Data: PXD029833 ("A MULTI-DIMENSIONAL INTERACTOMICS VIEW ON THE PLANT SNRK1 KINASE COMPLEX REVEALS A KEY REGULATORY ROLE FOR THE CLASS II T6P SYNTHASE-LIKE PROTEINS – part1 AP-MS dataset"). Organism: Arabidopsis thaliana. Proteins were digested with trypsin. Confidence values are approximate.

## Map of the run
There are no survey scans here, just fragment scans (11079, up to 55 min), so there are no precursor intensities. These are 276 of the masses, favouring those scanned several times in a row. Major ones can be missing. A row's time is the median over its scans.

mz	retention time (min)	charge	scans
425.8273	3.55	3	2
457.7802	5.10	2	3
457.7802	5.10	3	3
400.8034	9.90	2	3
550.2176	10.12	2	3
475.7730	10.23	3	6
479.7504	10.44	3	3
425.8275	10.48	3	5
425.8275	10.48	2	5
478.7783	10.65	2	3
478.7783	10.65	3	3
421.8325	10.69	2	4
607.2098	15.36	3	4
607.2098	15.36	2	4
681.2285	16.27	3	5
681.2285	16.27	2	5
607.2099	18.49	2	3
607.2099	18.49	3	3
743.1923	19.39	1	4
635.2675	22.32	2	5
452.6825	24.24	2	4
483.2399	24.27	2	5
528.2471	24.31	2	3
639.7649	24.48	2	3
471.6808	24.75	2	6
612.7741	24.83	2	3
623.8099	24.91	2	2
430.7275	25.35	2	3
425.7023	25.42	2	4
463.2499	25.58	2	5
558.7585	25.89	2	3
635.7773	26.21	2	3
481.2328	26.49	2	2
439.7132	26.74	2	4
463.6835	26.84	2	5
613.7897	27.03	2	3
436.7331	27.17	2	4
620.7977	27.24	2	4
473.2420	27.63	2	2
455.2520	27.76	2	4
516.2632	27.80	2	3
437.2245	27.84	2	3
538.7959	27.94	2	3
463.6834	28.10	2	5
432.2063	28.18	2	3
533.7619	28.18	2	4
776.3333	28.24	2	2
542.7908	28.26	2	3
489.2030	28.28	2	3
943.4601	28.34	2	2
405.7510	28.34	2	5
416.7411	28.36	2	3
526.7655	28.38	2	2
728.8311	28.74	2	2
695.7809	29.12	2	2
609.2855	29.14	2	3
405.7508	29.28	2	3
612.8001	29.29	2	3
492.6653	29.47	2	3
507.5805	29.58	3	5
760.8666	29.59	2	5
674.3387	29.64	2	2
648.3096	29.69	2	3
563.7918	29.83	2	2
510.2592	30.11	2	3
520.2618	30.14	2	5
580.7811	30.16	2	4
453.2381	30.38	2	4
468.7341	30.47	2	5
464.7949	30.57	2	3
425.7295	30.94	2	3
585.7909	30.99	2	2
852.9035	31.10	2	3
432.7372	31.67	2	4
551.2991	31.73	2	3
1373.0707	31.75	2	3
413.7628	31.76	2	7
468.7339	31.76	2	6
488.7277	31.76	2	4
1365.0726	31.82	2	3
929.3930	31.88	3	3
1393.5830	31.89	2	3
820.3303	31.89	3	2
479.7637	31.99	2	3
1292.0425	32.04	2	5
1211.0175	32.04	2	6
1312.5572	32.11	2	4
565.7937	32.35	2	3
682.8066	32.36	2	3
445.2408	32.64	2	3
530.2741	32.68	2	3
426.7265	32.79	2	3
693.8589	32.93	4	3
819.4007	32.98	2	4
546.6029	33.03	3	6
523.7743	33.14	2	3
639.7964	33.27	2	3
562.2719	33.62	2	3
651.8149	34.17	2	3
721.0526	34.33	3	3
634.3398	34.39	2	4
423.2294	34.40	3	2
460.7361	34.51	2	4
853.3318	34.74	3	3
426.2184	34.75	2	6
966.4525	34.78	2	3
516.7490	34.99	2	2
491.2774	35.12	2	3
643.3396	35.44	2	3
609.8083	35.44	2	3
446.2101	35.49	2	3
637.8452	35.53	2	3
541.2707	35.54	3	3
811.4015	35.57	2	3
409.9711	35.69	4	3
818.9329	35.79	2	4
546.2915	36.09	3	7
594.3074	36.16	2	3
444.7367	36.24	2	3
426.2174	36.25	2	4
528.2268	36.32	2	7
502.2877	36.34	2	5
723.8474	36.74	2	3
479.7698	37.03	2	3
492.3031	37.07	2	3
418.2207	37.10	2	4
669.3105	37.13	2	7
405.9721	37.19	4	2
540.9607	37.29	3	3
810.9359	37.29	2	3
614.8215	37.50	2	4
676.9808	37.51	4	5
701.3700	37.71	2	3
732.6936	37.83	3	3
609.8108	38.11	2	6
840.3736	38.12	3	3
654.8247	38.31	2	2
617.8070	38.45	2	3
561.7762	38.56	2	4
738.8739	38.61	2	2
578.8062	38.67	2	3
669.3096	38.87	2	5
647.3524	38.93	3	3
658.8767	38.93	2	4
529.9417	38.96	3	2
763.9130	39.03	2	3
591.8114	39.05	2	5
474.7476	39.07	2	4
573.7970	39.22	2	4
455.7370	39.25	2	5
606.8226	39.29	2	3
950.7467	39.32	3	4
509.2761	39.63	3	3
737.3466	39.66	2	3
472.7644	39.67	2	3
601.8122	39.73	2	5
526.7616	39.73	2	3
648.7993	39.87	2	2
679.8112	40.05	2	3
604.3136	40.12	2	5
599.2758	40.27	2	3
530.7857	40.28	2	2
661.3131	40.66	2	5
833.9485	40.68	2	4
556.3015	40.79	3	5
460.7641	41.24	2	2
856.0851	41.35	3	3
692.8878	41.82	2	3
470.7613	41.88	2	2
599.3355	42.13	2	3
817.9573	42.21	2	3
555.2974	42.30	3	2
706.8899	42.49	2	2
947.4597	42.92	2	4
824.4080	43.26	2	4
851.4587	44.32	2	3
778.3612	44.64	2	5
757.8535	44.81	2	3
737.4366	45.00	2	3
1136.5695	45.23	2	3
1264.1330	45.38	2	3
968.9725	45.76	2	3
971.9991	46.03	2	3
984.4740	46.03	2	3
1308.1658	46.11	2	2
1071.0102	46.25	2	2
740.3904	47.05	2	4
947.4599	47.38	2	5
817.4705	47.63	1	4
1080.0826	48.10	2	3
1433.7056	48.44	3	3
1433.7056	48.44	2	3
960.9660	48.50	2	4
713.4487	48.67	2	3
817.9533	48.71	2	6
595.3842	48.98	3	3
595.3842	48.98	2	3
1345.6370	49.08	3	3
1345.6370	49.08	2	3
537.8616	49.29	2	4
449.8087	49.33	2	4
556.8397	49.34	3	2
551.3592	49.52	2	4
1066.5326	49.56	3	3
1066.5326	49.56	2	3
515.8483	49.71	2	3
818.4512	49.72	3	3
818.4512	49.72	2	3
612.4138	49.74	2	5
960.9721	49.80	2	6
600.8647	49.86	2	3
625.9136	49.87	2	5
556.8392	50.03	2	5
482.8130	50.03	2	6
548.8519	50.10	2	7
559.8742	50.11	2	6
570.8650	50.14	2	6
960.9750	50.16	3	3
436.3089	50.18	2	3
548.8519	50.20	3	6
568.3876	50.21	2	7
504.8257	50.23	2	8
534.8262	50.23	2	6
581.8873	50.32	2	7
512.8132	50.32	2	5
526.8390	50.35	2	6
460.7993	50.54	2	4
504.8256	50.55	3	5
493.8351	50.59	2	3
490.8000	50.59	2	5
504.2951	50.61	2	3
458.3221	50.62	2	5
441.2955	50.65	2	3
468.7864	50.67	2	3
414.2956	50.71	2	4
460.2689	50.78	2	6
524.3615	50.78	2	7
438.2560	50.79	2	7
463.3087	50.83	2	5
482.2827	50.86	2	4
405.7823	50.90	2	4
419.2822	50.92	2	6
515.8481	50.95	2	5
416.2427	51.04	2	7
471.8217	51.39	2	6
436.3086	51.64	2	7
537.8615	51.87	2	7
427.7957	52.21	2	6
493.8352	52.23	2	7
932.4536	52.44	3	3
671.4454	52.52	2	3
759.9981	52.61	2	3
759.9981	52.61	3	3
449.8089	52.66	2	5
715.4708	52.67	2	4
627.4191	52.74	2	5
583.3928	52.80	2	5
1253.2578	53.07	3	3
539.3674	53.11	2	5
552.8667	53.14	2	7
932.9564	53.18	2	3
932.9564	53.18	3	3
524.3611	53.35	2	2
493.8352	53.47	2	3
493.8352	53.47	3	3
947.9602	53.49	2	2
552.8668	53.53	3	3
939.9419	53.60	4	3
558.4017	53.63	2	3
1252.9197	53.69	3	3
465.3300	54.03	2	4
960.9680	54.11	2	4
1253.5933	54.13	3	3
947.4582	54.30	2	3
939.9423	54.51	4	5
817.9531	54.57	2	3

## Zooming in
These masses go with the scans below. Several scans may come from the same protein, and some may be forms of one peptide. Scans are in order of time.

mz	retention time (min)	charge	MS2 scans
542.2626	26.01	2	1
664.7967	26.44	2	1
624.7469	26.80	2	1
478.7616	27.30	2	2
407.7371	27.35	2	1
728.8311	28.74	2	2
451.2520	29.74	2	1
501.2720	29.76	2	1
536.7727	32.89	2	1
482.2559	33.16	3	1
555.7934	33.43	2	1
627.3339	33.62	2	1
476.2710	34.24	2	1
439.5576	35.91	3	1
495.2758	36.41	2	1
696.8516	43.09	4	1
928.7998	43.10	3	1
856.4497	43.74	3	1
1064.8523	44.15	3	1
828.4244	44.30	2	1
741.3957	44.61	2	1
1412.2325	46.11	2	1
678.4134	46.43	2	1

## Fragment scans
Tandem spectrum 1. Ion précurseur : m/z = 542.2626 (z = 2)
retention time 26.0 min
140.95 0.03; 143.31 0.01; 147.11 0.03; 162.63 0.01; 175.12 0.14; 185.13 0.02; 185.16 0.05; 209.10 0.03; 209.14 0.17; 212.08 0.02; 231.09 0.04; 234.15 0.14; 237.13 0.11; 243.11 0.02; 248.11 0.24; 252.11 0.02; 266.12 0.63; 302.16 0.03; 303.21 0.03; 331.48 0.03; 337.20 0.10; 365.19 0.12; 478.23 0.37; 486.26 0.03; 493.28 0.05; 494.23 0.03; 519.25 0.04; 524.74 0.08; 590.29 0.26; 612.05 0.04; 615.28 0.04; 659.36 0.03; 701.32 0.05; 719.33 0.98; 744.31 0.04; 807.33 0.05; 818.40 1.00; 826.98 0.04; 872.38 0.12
Interpretation: GAHVEANTER - confident, 99%
Source protein: Uncharacterized protein (C24_LOCUS7939, A0A5S9WZ10)
Ion assignments: 175.12 y1, 519.25 y4, 590.29 y5, 719.33 y6, 818.40 y7, 478.23 y8++, 266.12 b3, 365.19 b4, 494.23 b5, 701.32 y6-H2O, 248.11 b3-H2O, 337.20 a4, 209.10 int(AH), 209.14 int(HV-CO), 237.13 int(HV)

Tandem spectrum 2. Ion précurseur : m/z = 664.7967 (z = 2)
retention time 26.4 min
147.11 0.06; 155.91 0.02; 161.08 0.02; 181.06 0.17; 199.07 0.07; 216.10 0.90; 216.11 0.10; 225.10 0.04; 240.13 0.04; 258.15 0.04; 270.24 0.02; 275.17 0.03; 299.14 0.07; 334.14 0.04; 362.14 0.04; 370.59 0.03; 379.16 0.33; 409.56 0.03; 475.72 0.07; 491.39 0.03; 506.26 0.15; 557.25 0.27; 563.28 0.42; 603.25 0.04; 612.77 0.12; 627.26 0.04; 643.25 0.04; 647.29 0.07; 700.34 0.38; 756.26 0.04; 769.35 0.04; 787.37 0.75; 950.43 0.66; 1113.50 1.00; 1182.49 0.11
Interpretation: SQYYSHGSGSQK - confident, 99%
Source protein: Protein FLX-like 3 (FLXL3, Q9C717)
Ion assignments: 147.11 y1, 275.17 y2, 506.26 y5, 563.28 y6, 700.34 y7, 787.37 y8, 950.43 y9, 475.72 y9++, 1113.50 y10, 557.25 y10++, 216.10 b2, 379.16 b3, 1182.49 b11, 258.15 y2-NH3, 769.35 y8-H2O, 612.77 y11-NH3++, 199.07 b2-NH3, 362.14 b3-NH3, 225.10 int(SH)

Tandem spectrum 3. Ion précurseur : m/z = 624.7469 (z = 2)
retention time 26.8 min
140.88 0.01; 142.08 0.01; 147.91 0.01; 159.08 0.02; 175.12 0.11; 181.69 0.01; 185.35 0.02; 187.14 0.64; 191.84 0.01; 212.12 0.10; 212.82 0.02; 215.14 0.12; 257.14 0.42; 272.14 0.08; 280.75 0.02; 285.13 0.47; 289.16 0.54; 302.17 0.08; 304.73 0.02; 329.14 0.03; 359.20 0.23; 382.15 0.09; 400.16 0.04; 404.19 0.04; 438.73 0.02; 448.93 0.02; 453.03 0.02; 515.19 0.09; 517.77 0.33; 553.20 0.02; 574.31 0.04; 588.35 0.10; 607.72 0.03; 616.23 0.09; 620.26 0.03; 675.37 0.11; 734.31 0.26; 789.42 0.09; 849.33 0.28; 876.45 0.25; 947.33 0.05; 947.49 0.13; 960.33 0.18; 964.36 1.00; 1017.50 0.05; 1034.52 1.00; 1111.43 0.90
Interpretation: HFDDNSEDNR - confident, 99%
Source protein: Protein CHROMATIN REMODELING 24 (CHR24, Q8W103)
Ion assignments: 175.12 y1, 289.16 y2, 404.19 y3, 620.26 y5, 734.31 y6, 849.33 y7, 964.36 y8, 1111.43 y9, 285.13 b2, 400.16 b3, 515.19 b4, 960.33 b8, 272.14 y2-NH3, 947.33 y8-NH3, 382.15 b3-H2O, 257.14 a2, 616.23 parent-NH3++

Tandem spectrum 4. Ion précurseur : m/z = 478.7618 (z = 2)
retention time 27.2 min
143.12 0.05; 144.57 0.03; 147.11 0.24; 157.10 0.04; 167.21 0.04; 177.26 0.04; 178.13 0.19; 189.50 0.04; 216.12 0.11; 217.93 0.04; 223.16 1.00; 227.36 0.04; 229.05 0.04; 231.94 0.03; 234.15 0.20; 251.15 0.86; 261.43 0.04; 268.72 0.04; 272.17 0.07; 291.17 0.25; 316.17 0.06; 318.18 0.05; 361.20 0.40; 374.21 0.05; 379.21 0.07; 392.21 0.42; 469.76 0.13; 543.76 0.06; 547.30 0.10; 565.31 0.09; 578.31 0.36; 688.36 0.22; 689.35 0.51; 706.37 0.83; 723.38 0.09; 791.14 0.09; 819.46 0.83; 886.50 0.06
Interpretation: HLQSVTGSK - confident, 99%
Source protein: hypothetical protein (At1g51580, A0A178WDD2)
Ion assignments: 147.11 y1, 234.15 y2, 291.17 y3, 392.21 y4, 578.31 y6, 706.37 y7, 819.46 y8, 251.15 b2, 379.21 b3, 565.31 b5, 723.38 b7, 374.21 y4-H2O, 688.36 y7-H2O, 689.35 y7-NH3, 361.20 b3-H2O, 547.30 b5-H2O, 223.16 a2, 469.76 parent-H2O++

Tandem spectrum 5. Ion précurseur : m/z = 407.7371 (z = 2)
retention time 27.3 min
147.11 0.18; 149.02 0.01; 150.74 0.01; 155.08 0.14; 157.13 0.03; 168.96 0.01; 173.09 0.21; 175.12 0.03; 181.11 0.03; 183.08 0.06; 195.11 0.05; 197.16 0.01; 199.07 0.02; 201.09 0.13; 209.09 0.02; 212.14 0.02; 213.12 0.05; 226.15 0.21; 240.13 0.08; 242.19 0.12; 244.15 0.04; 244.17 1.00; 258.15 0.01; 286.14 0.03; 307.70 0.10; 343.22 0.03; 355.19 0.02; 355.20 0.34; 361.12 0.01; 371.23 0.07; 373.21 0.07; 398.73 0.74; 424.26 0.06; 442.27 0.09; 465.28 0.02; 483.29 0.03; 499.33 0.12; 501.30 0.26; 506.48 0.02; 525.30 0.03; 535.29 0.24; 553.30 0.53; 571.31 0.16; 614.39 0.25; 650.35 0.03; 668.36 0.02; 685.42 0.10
Interpretation: EALKEPK - confident, 99%
Source protein: UBP1-associated proteins 1A (UBA1A, Q9SHZ6)
Ion assignments: 147.11 y1, 244.17 y2, 373.21 y3, 501.30 y4, 614.39 y5, 307.70 y5++, 685.42 y6, 343.22 y6++, 201.09 b2, 442.27 b4, 571.31 b5, 668.36 b6, 226.15 y2-H2O, 355.20 y3-H2O, 483.29 y4-H2O, 183.08 b2-H2O, 424.26 b4-H2O, 213.12 b4-NH3++, 553.30 b5-H2O, 650.35 b6-H2O, 173.09 a2, 398.73 parent-H2O++, 242.19 int(LK), 371.23 int(LKE)

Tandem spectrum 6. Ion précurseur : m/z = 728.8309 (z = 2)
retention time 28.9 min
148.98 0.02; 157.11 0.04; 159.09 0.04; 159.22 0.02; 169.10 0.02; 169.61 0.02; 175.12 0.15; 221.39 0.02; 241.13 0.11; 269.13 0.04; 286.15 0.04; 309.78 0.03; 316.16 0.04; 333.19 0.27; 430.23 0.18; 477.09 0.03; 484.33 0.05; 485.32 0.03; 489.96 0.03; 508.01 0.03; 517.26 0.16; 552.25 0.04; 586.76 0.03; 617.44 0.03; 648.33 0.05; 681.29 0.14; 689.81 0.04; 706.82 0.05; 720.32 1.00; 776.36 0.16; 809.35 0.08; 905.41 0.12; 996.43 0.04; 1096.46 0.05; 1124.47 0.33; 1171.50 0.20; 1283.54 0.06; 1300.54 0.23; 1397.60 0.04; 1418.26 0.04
Interpretation: REHEEQWEGTR - confident, 99%
Source protein: Chaperone DnaJ-domain superfamily protein (At5g22080, Q9C580)
Ion assignments: 175.12 y1, 333.19 y3, 776.36 y6, 905.41 y7, 1171.50 y9, 1300.54 y10, 286.15 b2, 552.25 b4, 681.29 b5, 809.35 b6, 1124.47 b8, 157.11 y1-H2O, 316.16 y3-NH3, 1283.54 y10-NH3, 269.13 b2-NH3, 720.32 parent-NH3++, 159.09 Imm-W

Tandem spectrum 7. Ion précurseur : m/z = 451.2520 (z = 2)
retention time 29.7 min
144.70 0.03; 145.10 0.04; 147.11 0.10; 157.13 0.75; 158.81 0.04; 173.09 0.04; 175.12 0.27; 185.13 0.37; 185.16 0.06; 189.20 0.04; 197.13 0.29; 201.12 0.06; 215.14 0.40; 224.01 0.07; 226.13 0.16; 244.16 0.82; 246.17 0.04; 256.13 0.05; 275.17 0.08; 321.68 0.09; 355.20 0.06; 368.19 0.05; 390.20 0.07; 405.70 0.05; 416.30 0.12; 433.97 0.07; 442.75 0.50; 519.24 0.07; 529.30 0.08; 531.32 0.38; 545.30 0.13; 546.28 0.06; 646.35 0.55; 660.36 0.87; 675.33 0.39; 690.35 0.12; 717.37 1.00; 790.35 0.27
Interpretation: ALATATEPK - confident, 99%
Source protein: a variant or close relative of Methylthioribose-1-phosphate isomerase (At2g05830, Q9ZUG4)
Ion assignments: 147.11 y1, 244.16 y2, 545.30 y5, 646.35 y6, 717.37 y7, 185.13 b2, 529.30 b6, 355.20 y3-H2O, 157.13 a2, 442.75 parent-NH3++, 145.10 int(AT-CO), 173.09 int(AT)

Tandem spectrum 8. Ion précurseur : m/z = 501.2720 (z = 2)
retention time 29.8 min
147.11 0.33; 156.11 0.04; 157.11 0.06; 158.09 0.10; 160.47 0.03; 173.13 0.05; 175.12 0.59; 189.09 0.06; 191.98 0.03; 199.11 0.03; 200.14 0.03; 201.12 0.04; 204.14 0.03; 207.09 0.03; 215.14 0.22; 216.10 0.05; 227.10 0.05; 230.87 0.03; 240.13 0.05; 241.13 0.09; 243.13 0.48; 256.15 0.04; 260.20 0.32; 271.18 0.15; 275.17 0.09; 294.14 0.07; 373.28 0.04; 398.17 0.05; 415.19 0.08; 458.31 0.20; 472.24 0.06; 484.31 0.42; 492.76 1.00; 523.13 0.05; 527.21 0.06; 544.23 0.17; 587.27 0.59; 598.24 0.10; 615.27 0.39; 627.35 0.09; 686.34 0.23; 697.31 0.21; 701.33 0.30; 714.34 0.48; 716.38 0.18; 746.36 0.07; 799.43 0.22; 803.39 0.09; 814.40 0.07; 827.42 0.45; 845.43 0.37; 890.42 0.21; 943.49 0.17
Interpretation: REEEAVLR - confident, 99%
Source protein: Serine/threonine-protein kinase TOUSLED (TOUSLED, Q39238)
Ion assignments: 175.12 y1, 458.31 y4, 716.38 y6, 845.43 y7, 415.19 b3, 544.23 b4, 615.27 b5, 714.34 b6, 827.42 b7, 157.11 y1-H2O, 158.09 y1-NH3, 271.18 y2-NH3, 398.17 b3-NH3, 527.21 b4-NH3, 598.24 b5-NH3, 697.31 b6-NH3, 587.27 a5, 686.34 a6, 799.43 a7, 492.76 parent-NH3++

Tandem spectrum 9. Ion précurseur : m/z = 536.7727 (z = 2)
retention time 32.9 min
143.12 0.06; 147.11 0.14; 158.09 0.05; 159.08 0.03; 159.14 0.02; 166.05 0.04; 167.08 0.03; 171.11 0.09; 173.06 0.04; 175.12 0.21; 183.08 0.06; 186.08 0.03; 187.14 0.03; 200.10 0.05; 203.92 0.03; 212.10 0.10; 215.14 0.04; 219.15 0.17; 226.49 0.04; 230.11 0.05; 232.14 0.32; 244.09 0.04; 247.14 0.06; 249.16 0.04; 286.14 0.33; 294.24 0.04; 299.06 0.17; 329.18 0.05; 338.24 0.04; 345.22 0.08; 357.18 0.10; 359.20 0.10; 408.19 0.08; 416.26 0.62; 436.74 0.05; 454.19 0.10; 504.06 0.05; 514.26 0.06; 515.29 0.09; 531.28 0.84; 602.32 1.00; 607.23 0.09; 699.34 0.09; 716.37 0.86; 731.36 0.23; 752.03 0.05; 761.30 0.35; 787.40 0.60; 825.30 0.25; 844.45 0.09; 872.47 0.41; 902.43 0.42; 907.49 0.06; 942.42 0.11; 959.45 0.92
Interpretation: LGDANADAIGR - confident, 99%
Source protein: Ribulose bisphosphate carboxylase/oxygenase activase, chloroplastic (RCA, P10896)
Ion assignments: 175.12 y1, 232.14 y2, 345.22 y3, 416.26 y4, 531.28 y5, 602.32 y6, 716.37 y7, 787.40 y8, 902.43 y9, 959.45 y10, 171.11 b2, 286.14 b3, 357.18 b4, 158.09 y1-NH3, 514.26 y5-NH3, 699.34 y7-NH3, 942.42 y10-NH3, 454.19 b5-NH3, 143.12 a2, 329.18 a4, 173.06 int(GD), 186.08 int(AN)

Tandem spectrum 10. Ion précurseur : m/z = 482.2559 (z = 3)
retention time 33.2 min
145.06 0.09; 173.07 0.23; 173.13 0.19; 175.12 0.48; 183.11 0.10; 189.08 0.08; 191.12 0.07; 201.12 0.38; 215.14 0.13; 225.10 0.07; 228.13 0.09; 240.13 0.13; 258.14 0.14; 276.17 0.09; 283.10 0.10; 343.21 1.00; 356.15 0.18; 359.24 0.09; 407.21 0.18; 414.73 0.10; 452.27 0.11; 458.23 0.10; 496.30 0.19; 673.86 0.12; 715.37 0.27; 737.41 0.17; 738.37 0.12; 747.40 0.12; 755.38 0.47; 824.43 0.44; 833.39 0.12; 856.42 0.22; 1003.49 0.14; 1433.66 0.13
Interpretation: KEIAFTGSDHAIR - confident, 99%
Source protein: Pentatricopeptide repeat-containing protein At4g01990, mitochondrial (At4g01990, Q93WC5)
Ion assignments: 175.12 y1, 359.24 y3, 496.30 y4, 755.38 y7, 856.42 y8, 1003.49 y9, 258.14 b2, 747.40 b7, 240.13 b2-H2O

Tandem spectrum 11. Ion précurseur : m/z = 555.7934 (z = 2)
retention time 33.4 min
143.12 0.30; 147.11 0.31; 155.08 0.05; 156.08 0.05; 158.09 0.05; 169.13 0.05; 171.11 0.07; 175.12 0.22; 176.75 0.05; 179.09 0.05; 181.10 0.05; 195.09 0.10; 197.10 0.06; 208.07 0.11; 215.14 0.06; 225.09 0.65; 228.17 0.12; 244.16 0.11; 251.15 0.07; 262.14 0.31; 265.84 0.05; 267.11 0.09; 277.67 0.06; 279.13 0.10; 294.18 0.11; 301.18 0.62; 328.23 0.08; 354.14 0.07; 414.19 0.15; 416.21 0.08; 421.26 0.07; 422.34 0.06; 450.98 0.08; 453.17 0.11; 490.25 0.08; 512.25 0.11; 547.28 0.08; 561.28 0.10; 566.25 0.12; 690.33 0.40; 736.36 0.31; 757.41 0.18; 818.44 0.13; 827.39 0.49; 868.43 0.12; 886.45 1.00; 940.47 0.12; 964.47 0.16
Interpretation: GILHEGEIDK - confident, 99%
Source protein: At1g80930/F23A5_23 (At1g80930, Q9SAG7)
Ion assignments: 147.11 y1, 262.14 y2, 561.28 y5, 690.33 y6, 827.39 y7, 414.19 y7++, 940.47 y8, 171.11 b2, 421.26 b4, 736.36 b7, 964.47 b9, 143.12 a2, 547.28 parent-NH3++, 453.17 int(HEGE)

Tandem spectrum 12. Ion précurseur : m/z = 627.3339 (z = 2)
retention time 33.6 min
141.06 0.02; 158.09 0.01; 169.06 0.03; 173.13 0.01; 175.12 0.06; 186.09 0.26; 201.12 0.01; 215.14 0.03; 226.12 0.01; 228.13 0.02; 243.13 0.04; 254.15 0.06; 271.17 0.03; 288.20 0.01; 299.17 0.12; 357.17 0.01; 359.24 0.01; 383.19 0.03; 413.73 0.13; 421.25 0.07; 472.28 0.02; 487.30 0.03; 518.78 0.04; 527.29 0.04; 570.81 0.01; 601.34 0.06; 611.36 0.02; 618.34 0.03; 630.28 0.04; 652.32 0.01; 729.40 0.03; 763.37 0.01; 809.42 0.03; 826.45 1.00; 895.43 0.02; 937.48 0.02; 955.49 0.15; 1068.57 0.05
Interpretation: ANLEPQNQALR - confident, 99%
Source protein: Flowering time control protein FPA (FPA, Q8LPQ9)
Ion assignments: 175.12 y1, 288.20 y2, 359.24 y3, 487.30 y4, 601.34 y5, 729.40 y6, 826.45 y7, 413.73 y7++, 955.49 y8, 1068.57 y9, 186.09 b2, 299.17 b3, 809.42 y7-NH3, 937.48 y8-H2O, 169.06 b2-NH3, 158.09 a2, 271.17 a3, 215.14 int(LE-CO), 226.12 int(PQ), 228.13 int(NL), 243.13 int(LE), 357.17 int(NLE)

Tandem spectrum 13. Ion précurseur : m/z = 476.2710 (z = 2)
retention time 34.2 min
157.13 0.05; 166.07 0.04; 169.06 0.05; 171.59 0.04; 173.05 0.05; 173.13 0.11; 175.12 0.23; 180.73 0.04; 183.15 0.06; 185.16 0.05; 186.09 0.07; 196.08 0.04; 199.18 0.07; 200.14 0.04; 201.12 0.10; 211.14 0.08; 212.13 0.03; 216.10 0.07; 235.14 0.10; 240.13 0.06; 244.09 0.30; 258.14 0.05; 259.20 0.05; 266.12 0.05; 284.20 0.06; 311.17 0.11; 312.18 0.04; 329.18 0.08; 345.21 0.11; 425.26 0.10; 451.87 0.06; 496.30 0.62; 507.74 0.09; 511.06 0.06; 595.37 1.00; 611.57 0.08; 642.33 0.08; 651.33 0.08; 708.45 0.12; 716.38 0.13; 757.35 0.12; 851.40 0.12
Interpretation: GDAIVALHR - confident, 99%
Source protein: a variant or close relative of Pyruvate kinase (At5g63680, Q0WN17)
Ion assignments: 175.12 y1, 312.18 y2, 425.26 y3, 496.30 y4, 595.37 y5, 708.45 y6, 173.05 b2, 244.09 b3, 216.10 a3, 284.20 int(AIV)

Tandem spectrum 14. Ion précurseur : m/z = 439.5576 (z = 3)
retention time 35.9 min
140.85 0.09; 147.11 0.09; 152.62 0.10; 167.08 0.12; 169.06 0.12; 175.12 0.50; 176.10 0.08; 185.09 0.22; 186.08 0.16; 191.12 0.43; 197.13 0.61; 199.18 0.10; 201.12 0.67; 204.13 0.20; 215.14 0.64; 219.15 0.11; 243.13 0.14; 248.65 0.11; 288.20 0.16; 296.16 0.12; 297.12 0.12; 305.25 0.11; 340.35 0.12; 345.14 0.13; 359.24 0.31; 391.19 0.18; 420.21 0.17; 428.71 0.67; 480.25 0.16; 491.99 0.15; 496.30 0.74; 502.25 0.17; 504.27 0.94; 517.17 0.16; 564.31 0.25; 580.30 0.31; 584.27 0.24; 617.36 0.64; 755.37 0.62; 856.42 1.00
Compared with scan 10, this peptide measures about 128.09 Da lighter. Shared peaks include scan 10's y1, y3, y4, y7 and y8.
Interpretation: EIAFTGSDHAIR - confident, 99%
Source protein: Pentatricopeptide repeat-containing protein At4g01990, mitochondrial (At4g01990, Q93WC5)
Ion assignments: 175.12 y1, 288.20 y2, 359.24 y3, 496.30 y4, 248.65 y4++, 755.37 y7, 856.42 y8, 428.71 y8++, 502.25 y9++, 243.13 b2, 420.21 y8-NH3++, 296.16 b3-H2O, 215.14 a2

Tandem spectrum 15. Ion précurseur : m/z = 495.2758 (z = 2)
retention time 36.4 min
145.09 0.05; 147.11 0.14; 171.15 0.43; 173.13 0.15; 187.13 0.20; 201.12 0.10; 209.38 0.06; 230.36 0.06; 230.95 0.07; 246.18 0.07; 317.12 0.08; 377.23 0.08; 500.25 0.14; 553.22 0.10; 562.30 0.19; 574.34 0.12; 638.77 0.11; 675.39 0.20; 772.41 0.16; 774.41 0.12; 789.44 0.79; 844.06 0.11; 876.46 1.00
Interpretation: ISNINAMVK - confident, 99%
Source protein: Chaperonin CPN60-like 1, mitochondrial (At2g33210, Q8L7B5)
Ion assignments: 147.11 y1, 246.18 y2, 377.23 y3, 562.30 y5, 675.39 y6, 789.44 y7, 876.46 y8, 201.12 b2, 772.41 y7-NH3, 173.13 a2, 317.12 int(NAM)

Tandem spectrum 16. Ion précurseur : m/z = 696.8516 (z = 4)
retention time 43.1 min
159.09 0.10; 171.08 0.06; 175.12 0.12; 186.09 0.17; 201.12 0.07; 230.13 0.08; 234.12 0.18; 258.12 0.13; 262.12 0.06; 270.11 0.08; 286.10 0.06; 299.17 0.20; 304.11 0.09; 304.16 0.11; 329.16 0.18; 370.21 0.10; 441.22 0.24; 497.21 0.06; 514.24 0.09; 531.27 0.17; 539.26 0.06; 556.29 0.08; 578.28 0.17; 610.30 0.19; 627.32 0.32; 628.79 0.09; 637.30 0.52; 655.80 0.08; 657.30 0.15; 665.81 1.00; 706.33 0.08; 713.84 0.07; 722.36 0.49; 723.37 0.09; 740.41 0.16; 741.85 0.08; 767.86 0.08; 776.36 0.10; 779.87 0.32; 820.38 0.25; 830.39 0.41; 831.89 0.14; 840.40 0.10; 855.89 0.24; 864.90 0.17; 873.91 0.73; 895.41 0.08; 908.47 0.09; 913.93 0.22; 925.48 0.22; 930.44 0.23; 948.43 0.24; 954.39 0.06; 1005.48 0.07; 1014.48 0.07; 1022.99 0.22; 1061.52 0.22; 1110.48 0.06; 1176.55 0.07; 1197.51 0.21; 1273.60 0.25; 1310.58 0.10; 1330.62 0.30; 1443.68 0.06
Interpretation: WAAINAIGQLSTDLGPDLQNQHHER - confident, 99%
Source protein: Emb2734 (AXX17_At5g19740, A0A178UQ41)
Ion assignments: 175.12 y1, 304.16 y2, 441.22 y3, 578.28 y4, 706.33 y5, 820.38 y6, 948.43 y7, 1061.52 y8, 531.27 y8++, 1176.55 y9, 1273.60 y10, 637.30 y10++, 1330.62 y11, 665.81 y11++, 722.36 y12++, 779.87 y13++, 830.39 y14++, 873.91 y15++, 930.44 y16++, 1022.99 y18++, 258.12 b2, 329.16 b3, 556.29 b5, 627.32 b6, 740.41 b7, 925.48 b9, 628.79 y10-NH3++, 657.30 y11-NH3++, 713.84 y12-NH3++, 864.90 y15-H2O++, 1014.48 y18-NH3++, 539.26 b5-NH3, 610.30 b6-NH3, 908.47 b9-NH3, 230.13 a2, 186.09 int(NA), 201.12 int(LS), 270.11 int(GPD), 286.10 int(STD-H2O), 299.17 int(AIN), 304.11 int(STD), 370.21 int(AAIN), 159.09 Imm-W

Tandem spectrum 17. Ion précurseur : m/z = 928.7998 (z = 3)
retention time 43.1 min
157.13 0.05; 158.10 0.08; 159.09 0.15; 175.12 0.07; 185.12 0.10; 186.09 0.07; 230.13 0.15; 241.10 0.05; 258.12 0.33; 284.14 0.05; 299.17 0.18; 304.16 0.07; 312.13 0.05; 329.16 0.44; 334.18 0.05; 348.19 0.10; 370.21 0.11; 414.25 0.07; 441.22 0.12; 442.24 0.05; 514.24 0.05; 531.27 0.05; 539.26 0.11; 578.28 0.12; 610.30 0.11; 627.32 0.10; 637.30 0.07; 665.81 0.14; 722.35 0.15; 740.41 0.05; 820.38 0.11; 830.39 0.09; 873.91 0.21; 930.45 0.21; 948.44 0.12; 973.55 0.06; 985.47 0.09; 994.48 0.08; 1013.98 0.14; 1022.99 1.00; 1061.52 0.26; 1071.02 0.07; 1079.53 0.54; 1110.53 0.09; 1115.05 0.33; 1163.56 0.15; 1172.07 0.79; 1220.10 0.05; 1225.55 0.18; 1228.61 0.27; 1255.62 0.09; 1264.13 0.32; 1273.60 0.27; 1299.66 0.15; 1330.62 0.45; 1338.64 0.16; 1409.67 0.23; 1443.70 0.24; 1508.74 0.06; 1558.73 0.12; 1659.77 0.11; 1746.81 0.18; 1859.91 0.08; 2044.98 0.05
The same neutral mass as scan 16, in a different charge state and at about the same time. Recurring here: scan 16's y10++, y11, y11++, y12++, y14++, y15++, y16++ and y18++.
Interpretation: WAAINAIGQLSTDLGPDLQNQHHER - confident, 99%
Source protein: Emb2734 (AXX17_At5g19740, A0A178UQ41)
Ion assignments: 175.12 y1, 304.16 y2, 441.22 y3, 578.28 y4, 820.38 y6, 948.44 y7, 1061.52 y8, 531.27 y8++, 1273.60 y10, 637.30 y10++, 1330.62 y11, 665.81 y11++, 1443.70 y12, 722.35 y12++, 1558.73 y13, 1659.77 y14, 830.39 y14++, 1746.81 y15, 873.91 y15++, 1859.91 y16, 930.45 y16++, 994.48 y17++, 2044.98 y18, 1022.99 y18++, 1079.53 y19++, 1115.05 y20++, 1172.07 y21++, 1228.61 y22++, 1264.13 y23++, 1299.66 y24++, 258.12 b2, 329.16 b3, 442.24 b4, 627.32 b6, 740.41 b7, 985.47 y17-H2O++, 1013.98 y18-H2O++, 1071.02 y19-NH3++, 1220.10 y22-NH3++, 1255.62 y23-NH3++, 539.26 b5-NH3, 610.30 b6-NH3, 230.13 a2, 414.25 a4, 186.09 int(NA), 299.17 int(AIN), 370.21 int(AAIN), 159.09 Imm-W
Probably co-isolated: LAYVALDYEQELETAK (2+), giving 348.19 b3, 1110.53 y9, 1225.55 y10, 1338.64 y11, 1409.67 y12, 1508.74 y13

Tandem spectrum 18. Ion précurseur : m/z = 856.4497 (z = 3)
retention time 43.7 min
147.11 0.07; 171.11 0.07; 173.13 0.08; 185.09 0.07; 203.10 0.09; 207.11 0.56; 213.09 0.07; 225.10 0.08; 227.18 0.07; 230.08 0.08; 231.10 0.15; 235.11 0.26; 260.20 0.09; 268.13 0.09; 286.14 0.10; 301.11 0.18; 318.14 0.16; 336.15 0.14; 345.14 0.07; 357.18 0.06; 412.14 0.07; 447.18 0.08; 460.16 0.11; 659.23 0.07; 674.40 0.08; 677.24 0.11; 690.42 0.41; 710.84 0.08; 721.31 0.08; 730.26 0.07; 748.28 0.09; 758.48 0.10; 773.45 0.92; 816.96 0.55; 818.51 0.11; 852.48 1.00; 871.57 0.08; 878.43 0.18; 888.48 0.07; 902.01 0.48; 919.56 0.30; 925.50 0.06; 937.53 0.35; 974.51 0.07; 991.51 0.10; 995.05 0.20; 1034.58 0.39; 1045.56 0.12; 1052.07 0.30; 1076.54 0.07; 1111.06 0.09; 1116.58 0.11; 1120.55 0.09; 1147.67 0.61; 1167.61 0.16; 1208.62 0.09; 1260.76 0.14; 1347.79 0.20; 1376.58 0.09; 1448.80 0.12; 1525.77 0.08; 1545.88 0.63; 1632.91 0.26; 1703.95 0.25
Interpretation: SFTENDAVASPTSILDTKPFSVLK - confident, 99%
Source protein: FCS-Like Zinc finger 8 (FLZ8, Q8L471)
Ion assignments: 147.11 y1, 260.20 y2, 690.42 y6, 818.51 y7, 919.56 y8, 1034.58 y9, 1147.67 y10, 1260.76 y11, 1347.79 y12, 674.40 y12++, 1545.88 y14, 773.45 y14++, 1632.91 y15, 816.96 y15++, 1703.95 y16, 852.48 y16++, 902.01 y17++, 937.53 y18++, 995.05 y19++, 1052.07 y20++, 1116.58 y21++, 235.11 b2, 336.15 b3, 318.14 b3-H2O, 447.18 b4-H2O, 677.24 b6-NH3, 748.28 b7-NH3, 207.11 a2, 171.11 int(AV), 185.09 int(SP), 203.10 int(TE-CO), 213.09 int(TE-H2O), 227.18 int(IL), 230.08 int(ND), 231.10 int(TE), 286.14 int(DAV), 301.11 int(NDA), 345.14 int(TEN), 357.18 int(DAVA), 460.16 int(TEND)

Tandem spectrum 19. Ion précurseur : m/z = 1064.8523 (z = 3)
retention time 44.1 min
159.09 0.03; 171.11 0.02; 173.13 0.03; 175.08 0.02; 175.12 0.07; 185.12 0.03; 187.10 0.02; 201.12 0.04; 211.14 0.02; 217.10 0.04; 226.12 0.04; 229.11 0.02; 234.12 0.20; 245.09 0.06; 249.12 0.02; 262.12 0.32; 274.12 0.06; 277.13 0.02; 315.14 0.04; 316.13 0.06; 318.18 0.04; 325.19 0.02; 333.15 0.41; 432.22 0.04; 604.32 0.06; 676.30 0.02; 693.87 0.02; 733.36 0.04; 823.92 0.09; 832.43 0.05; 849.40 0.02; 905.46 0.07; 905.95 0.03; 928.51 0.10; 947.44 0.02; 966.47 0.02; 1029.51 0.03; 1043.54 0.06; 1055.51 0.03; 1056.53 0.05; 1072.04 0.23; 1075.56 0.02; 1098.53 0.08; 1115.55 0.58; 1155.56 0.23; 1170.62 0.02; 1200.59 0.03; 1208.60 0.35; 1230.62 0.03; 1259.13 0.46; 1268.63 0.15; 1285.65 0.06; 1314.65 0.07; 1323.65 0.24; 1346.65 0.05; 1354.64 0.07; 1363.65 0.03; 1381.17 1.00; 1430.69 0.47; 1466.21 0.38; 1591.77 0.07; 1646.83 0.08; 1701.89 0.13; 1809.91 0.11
Interpretation: NFAVDETSVSGYIYHQLLGHEVEAQMVR - confident, 99%
Source protein: Regulator of nonsense transcripts 1 homolog (UPF1, Q9FJR0)
Ion assignments: 175.12 y1, 604.32 y5, 733.36 y6, 832.43 y7, 1098.53 y9, 1155.56 y10, 1268.63 y11, 1646.83 y14, 823.92 y14++, 1809.91 y15, 905.46 y15++, 1043.54 y17++, 1072.04 y18++, 1115.55 y19++, 1208.60 y21++, 1259.13 y22++, 1323.65 y23++, 1381.17 y24++, 1430.69 y25++, 1466.21 y26++, 262.12 b2, 333.15 b3, 432.22 b4, 676.30 b6, 1314.65 y23-H2O++, 245.09 b2-NH3, 315.14 b3-H2O, 316.13 b3-NH3, 234.12 a2, 171.11 int(AV), 318.18 int(FAV)

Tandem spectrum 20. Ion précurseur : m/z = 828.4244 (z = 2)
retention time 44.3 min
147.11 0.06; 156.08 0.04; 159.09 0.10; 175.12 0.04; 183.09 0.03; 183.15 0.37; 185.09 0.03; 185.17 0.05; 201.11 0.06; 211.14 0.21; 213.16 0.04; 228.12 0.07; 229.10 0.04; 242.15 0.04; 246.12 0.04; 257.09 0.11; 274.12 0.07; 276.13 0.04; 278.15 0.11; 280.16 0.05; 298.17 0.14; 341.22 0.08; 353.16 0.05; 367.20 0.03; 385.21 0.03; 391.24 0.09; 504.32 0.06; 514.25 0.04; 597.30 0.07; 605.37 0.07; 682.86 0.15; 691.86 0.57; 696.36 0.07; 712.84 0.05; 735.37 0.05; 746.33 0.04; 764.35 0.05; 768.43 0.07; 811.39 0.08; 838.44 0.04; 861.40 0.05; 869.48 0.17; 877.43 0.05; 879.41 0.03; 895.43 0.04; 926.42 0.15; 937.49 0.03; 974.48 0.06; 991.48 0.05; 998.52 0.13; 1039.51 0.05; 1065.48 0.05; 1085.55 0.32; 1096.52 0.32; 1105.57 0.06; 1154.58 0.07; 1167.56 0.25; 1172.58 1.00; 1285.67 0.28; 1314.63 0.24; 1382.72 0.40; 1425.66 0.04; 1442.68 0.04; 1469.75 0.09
Interpretation: WSPLSSETYTLLMK - confident, 99%
Source protein: Pentatricopeptide repeat-containing protein At4g01990, mitochondrial (At4g01990, Q93WC5)
Ion assignments: 147.11 y1, 278.15 y2, 391.24 y3, 504.32 y4, 605.37 y5, 768.43 y6, 869.48 y7, 998.52 y8, 1085.55 y9, 1172.58 y10, 1285.67 y11, 1382.72 y12, 691.86 y12++, 1469.75 y13, 735.37 y13++, 274.12 b2, 1154.58 y10-H2O, 682.86 y12-H2O++, 353.16 b3-H2O, 246.12 a2, 183.15 int(PL-CO), 185.09 int(SP), 211.14 int(PL), 280.16 int(SPL-H2O), 298.17 int(SPL), 385.21 int(SPLS), 514.25 int(PLSSE), 159.09 Imm-W

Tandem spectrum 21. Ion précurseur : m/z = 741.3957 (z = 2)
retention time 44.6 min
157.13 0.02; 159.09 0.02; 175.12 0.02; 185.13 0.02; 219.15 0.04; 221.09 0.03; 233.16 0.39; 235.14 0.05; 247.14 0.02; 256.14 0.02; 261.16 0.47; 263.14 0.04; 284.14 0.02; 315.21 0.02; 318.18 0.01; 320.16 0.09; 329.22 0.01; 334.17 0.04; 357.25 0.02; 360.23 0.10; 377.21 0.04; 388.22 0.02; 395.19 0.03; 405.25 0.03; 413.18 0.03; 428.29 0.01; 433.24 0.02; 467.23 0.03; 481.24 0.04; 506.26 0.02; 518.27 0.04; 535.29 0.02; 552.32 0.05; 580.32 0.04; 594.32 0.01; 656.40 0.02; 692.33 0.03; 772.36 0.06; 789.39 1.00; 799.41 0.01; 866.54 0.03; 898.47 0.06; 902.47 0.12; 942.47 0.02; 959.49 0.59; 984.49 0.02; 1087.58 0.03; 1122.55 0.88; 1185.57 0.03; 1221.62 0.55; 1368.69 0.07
Interpretation: IFVYGLPWETTR - confident, 99%
Source protein: UBP1-associated proteins 1A (UBA1A, Q9SHZ6)
Ion assignments: 175.12 y1, 377.21 y3, 506.26 y4, 692.33 y5, 789.39 y6, 395.19 y6++, 902.47 y7, 959.49 y8, 1122.55 y9, 1221.62 y10, 1368.69 y11, 261.16 b2, 360.23 b3, 580.32 b5, 772.36 y6-NH3, 942.47 y8-NH3, 233.16 a2, 552.32 a5, 219.15 int(FV-CO), 221.09 int(YG), 235.14 int(VY-CO), 247.14 int(FV), 256.14 int(PW-CO), 263.14 int(VY), 284.14 int(PW), 320.16 int(VYG), 334.17 int(YGL), 413.18 int(PWE), 433.24 int(VYGL), 467.23 int(FVYG), 159.09 Imm-W

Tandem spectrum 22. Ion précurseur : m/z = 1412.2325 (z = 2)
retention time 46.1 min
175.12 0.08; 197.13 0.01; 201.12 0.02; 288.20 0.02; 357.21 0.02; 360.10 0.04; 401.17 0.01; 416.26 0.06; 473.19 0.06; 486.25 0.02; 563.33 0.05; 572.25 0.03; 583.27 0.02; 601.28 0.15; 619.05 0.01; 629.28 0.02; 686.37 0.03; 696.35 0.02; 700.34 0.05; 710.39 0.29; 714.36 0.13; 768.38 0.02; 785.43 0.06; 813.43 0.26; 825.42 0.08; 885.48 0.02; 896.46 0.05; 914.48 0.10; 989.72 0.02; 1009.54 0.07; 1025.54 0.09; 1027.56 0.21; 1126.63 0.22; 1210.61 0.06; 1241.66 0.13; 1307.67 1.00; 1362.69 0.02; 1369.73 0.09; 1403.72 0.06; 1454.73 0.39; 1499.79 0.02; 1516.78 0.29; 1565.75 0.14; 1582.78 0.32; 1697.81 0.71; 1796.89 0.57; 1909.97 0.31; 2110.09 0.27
Interpretation: IKDEDIVTLVDQFPGQSIDFFGALR - confident, 99%
Source protein: Ribulose bisphosphate carboxylase/oxygenase activase, chloroplastic (RCA, P10896)
Ion assignments: 175.12 y1, 288.20 y2, 416.26 y4, 563.33 y5, 710.39 y6, 825.42 y7, 1025.54 y9, 1210.61 y11, 1307.67 y12, 1454.73 y13, 1582.78 y14, 1697.81 y15, 1796.89 y16, 1909.97 y17, 2110.09 y19, 357.21 b3, 486.25 b4, 601.28 b5, 714.36 b6, 813.43 b7, 914.48 b8, 1027.56 b9, 1126.63 b10, 1241.66 b11, 1369.73 b12, 1516.78 b13, 1565.75 y14-NH3, 583.27 b5-H2O, 696.35 b6-H2O, 1009.54 b9-H2O, 686.37 a6, 785.43 a7, 1403.72 parent-NH3++, 201.12 int(VT), 360.10 int(DED), 473.19 int(DEDI)

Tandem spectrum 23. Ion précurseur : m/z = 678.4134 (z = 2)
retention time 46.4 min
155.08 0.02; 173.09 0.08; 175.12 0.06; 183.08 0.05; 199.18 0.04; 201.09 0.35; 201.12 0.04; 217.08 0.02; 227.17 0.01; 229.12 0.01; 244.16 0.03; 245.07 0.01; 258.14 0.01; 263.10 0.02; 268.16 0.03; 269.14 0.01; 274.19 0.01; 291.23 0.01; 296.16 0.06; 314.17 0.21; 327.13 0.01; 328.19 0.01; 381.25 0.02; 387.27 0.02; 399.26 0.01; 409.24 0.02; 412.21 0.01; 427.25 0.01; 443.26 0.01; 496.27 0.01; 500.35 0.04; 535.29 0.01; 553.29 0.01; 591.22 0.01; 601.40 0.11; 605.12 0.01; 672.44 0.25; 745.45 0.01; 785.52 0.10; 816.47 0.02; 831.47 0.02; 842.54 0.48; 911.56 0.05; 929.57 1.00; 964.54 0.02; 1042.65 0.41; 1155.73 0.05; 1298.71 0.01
Interpretation: EALLSGLATLLVR - confident, 99%
Source protein: 25S rRNA (cytosine-C(5))-methyltransferase NSUN5 (NSUN5, Q8GYE8)
Ion assignments: 175.12 y1, 274.19 y2, 387.27 y3, 500.35 y4, 601.40 y5, 672.44 y6, 785.52 y7, 842.54 y8, 929.57 y9, 1042.65 y10, 1155.73 y11, 201.09 b2, 314.17 b3, 427.25 b4, 911.56 y9-H2O, 183.08 b2-H2O, 296.16 b3-H2O, 409.24 b4-H2O, 553.29 b6-H2O, 173.09 a2, 399.26 a4, 199.18 int(LL-CO), 201.12 int(LS), 227.17 int(LL), 258.14 int(LSG)

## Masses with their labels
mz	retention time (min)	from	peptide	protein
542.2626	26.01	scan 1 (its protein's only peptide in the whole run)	GAHVEANTER	Uncharacterized protein (A0A5S9WZ10) (rests on one peptide)
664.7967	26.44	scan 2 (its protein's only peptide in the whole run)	SQYYSHGSGSQK	FLXL3 (rests on one peptide)
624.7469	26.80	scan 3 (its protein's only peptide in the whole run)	HFDDNSEDNR	CHR24 (rests on one peptide)
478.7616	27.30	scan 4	HLQSVTGSK	hypothetical protein (A0A178WDD2)
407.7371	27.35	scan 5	EALKEPK	UBA1A
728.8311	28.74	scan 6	REHEEQWEGTR	Chaperone DnaJ-domain superfamily protein (Q9C580)
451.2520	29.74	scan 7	ALATATEPK	a variant or close relative of At2g05830
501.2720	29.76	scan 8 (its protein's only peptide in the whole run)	REEEAVLR	TOUSLED (rests on one peptide)
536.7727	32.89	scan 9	LGDANADAIGR	RCA
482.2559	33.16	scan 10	KEIAFTGSDHAIR	At4g01990
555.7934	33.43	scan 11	GILHEGEIDK	At1g80930/F23A5_23 (Q9SAG7)
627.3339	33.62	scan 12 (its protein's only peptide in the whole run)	ANLEPQNQALR	FPA (rests on one peptide)
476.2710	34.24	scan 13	GDAIVALHR	a variant or close relative of Pyruvate kinase (Q0WN17)
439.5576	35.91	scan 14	EIAFTGSDHAIR	At4g01990
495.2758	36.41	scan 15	ISNINAMVK	At2g33210
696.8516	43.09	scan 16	WAAINAIGQLSTDLGPDLQNQHHER	Emb2734 (A0A178UQ41)
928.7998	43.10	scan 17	WAAINAIGQLSTDLGPDLQNQHHER	Emb2734 (A0A178UQ41)
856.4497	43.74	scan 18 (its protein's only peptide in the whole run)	SFTENDAVASPTSILDTKPFSVLK	FLZ8 (rests on one peptide)
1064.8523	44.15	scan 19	NFAVDETSVSGYIYHQLLGHEVEAQMVR	UPF1
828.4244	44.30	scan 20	WSPLSSETYTLLMK	At4g01990
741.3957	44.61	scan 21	IFVYGLPWETTR	UBA1A
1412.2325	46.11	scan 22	IKDEDIVTLVDQFPGQSIDFFGALR	RCA
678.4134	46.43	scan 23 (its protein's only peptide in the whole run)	EALLSGLATLLVR	NSUN5 (rests on one peptide)

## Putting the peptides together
- Scans 5 and 21: 2 peptides of UBP1-associated proteins 1A (UBA1A, Q9SHZ6). These scans cover residues 106-117 and 160-166 of its 343 residues.
- Scans 9 and 22: 2 peptides of Ribulose bisphosphate carboxylase/oxygenase activase, chloroplastic (RCA, P10896). These scans cover residues 325-349 and 422-432 of its 474 residues.
- Scans 10, 14 and 20: 3 peptides of Pentatricopeptide repeat-containing protein At4g01990, mitochondrial (At4g01990, Q93WC5). These scans cover residues 101-113 and 453-466 of its 502 residues.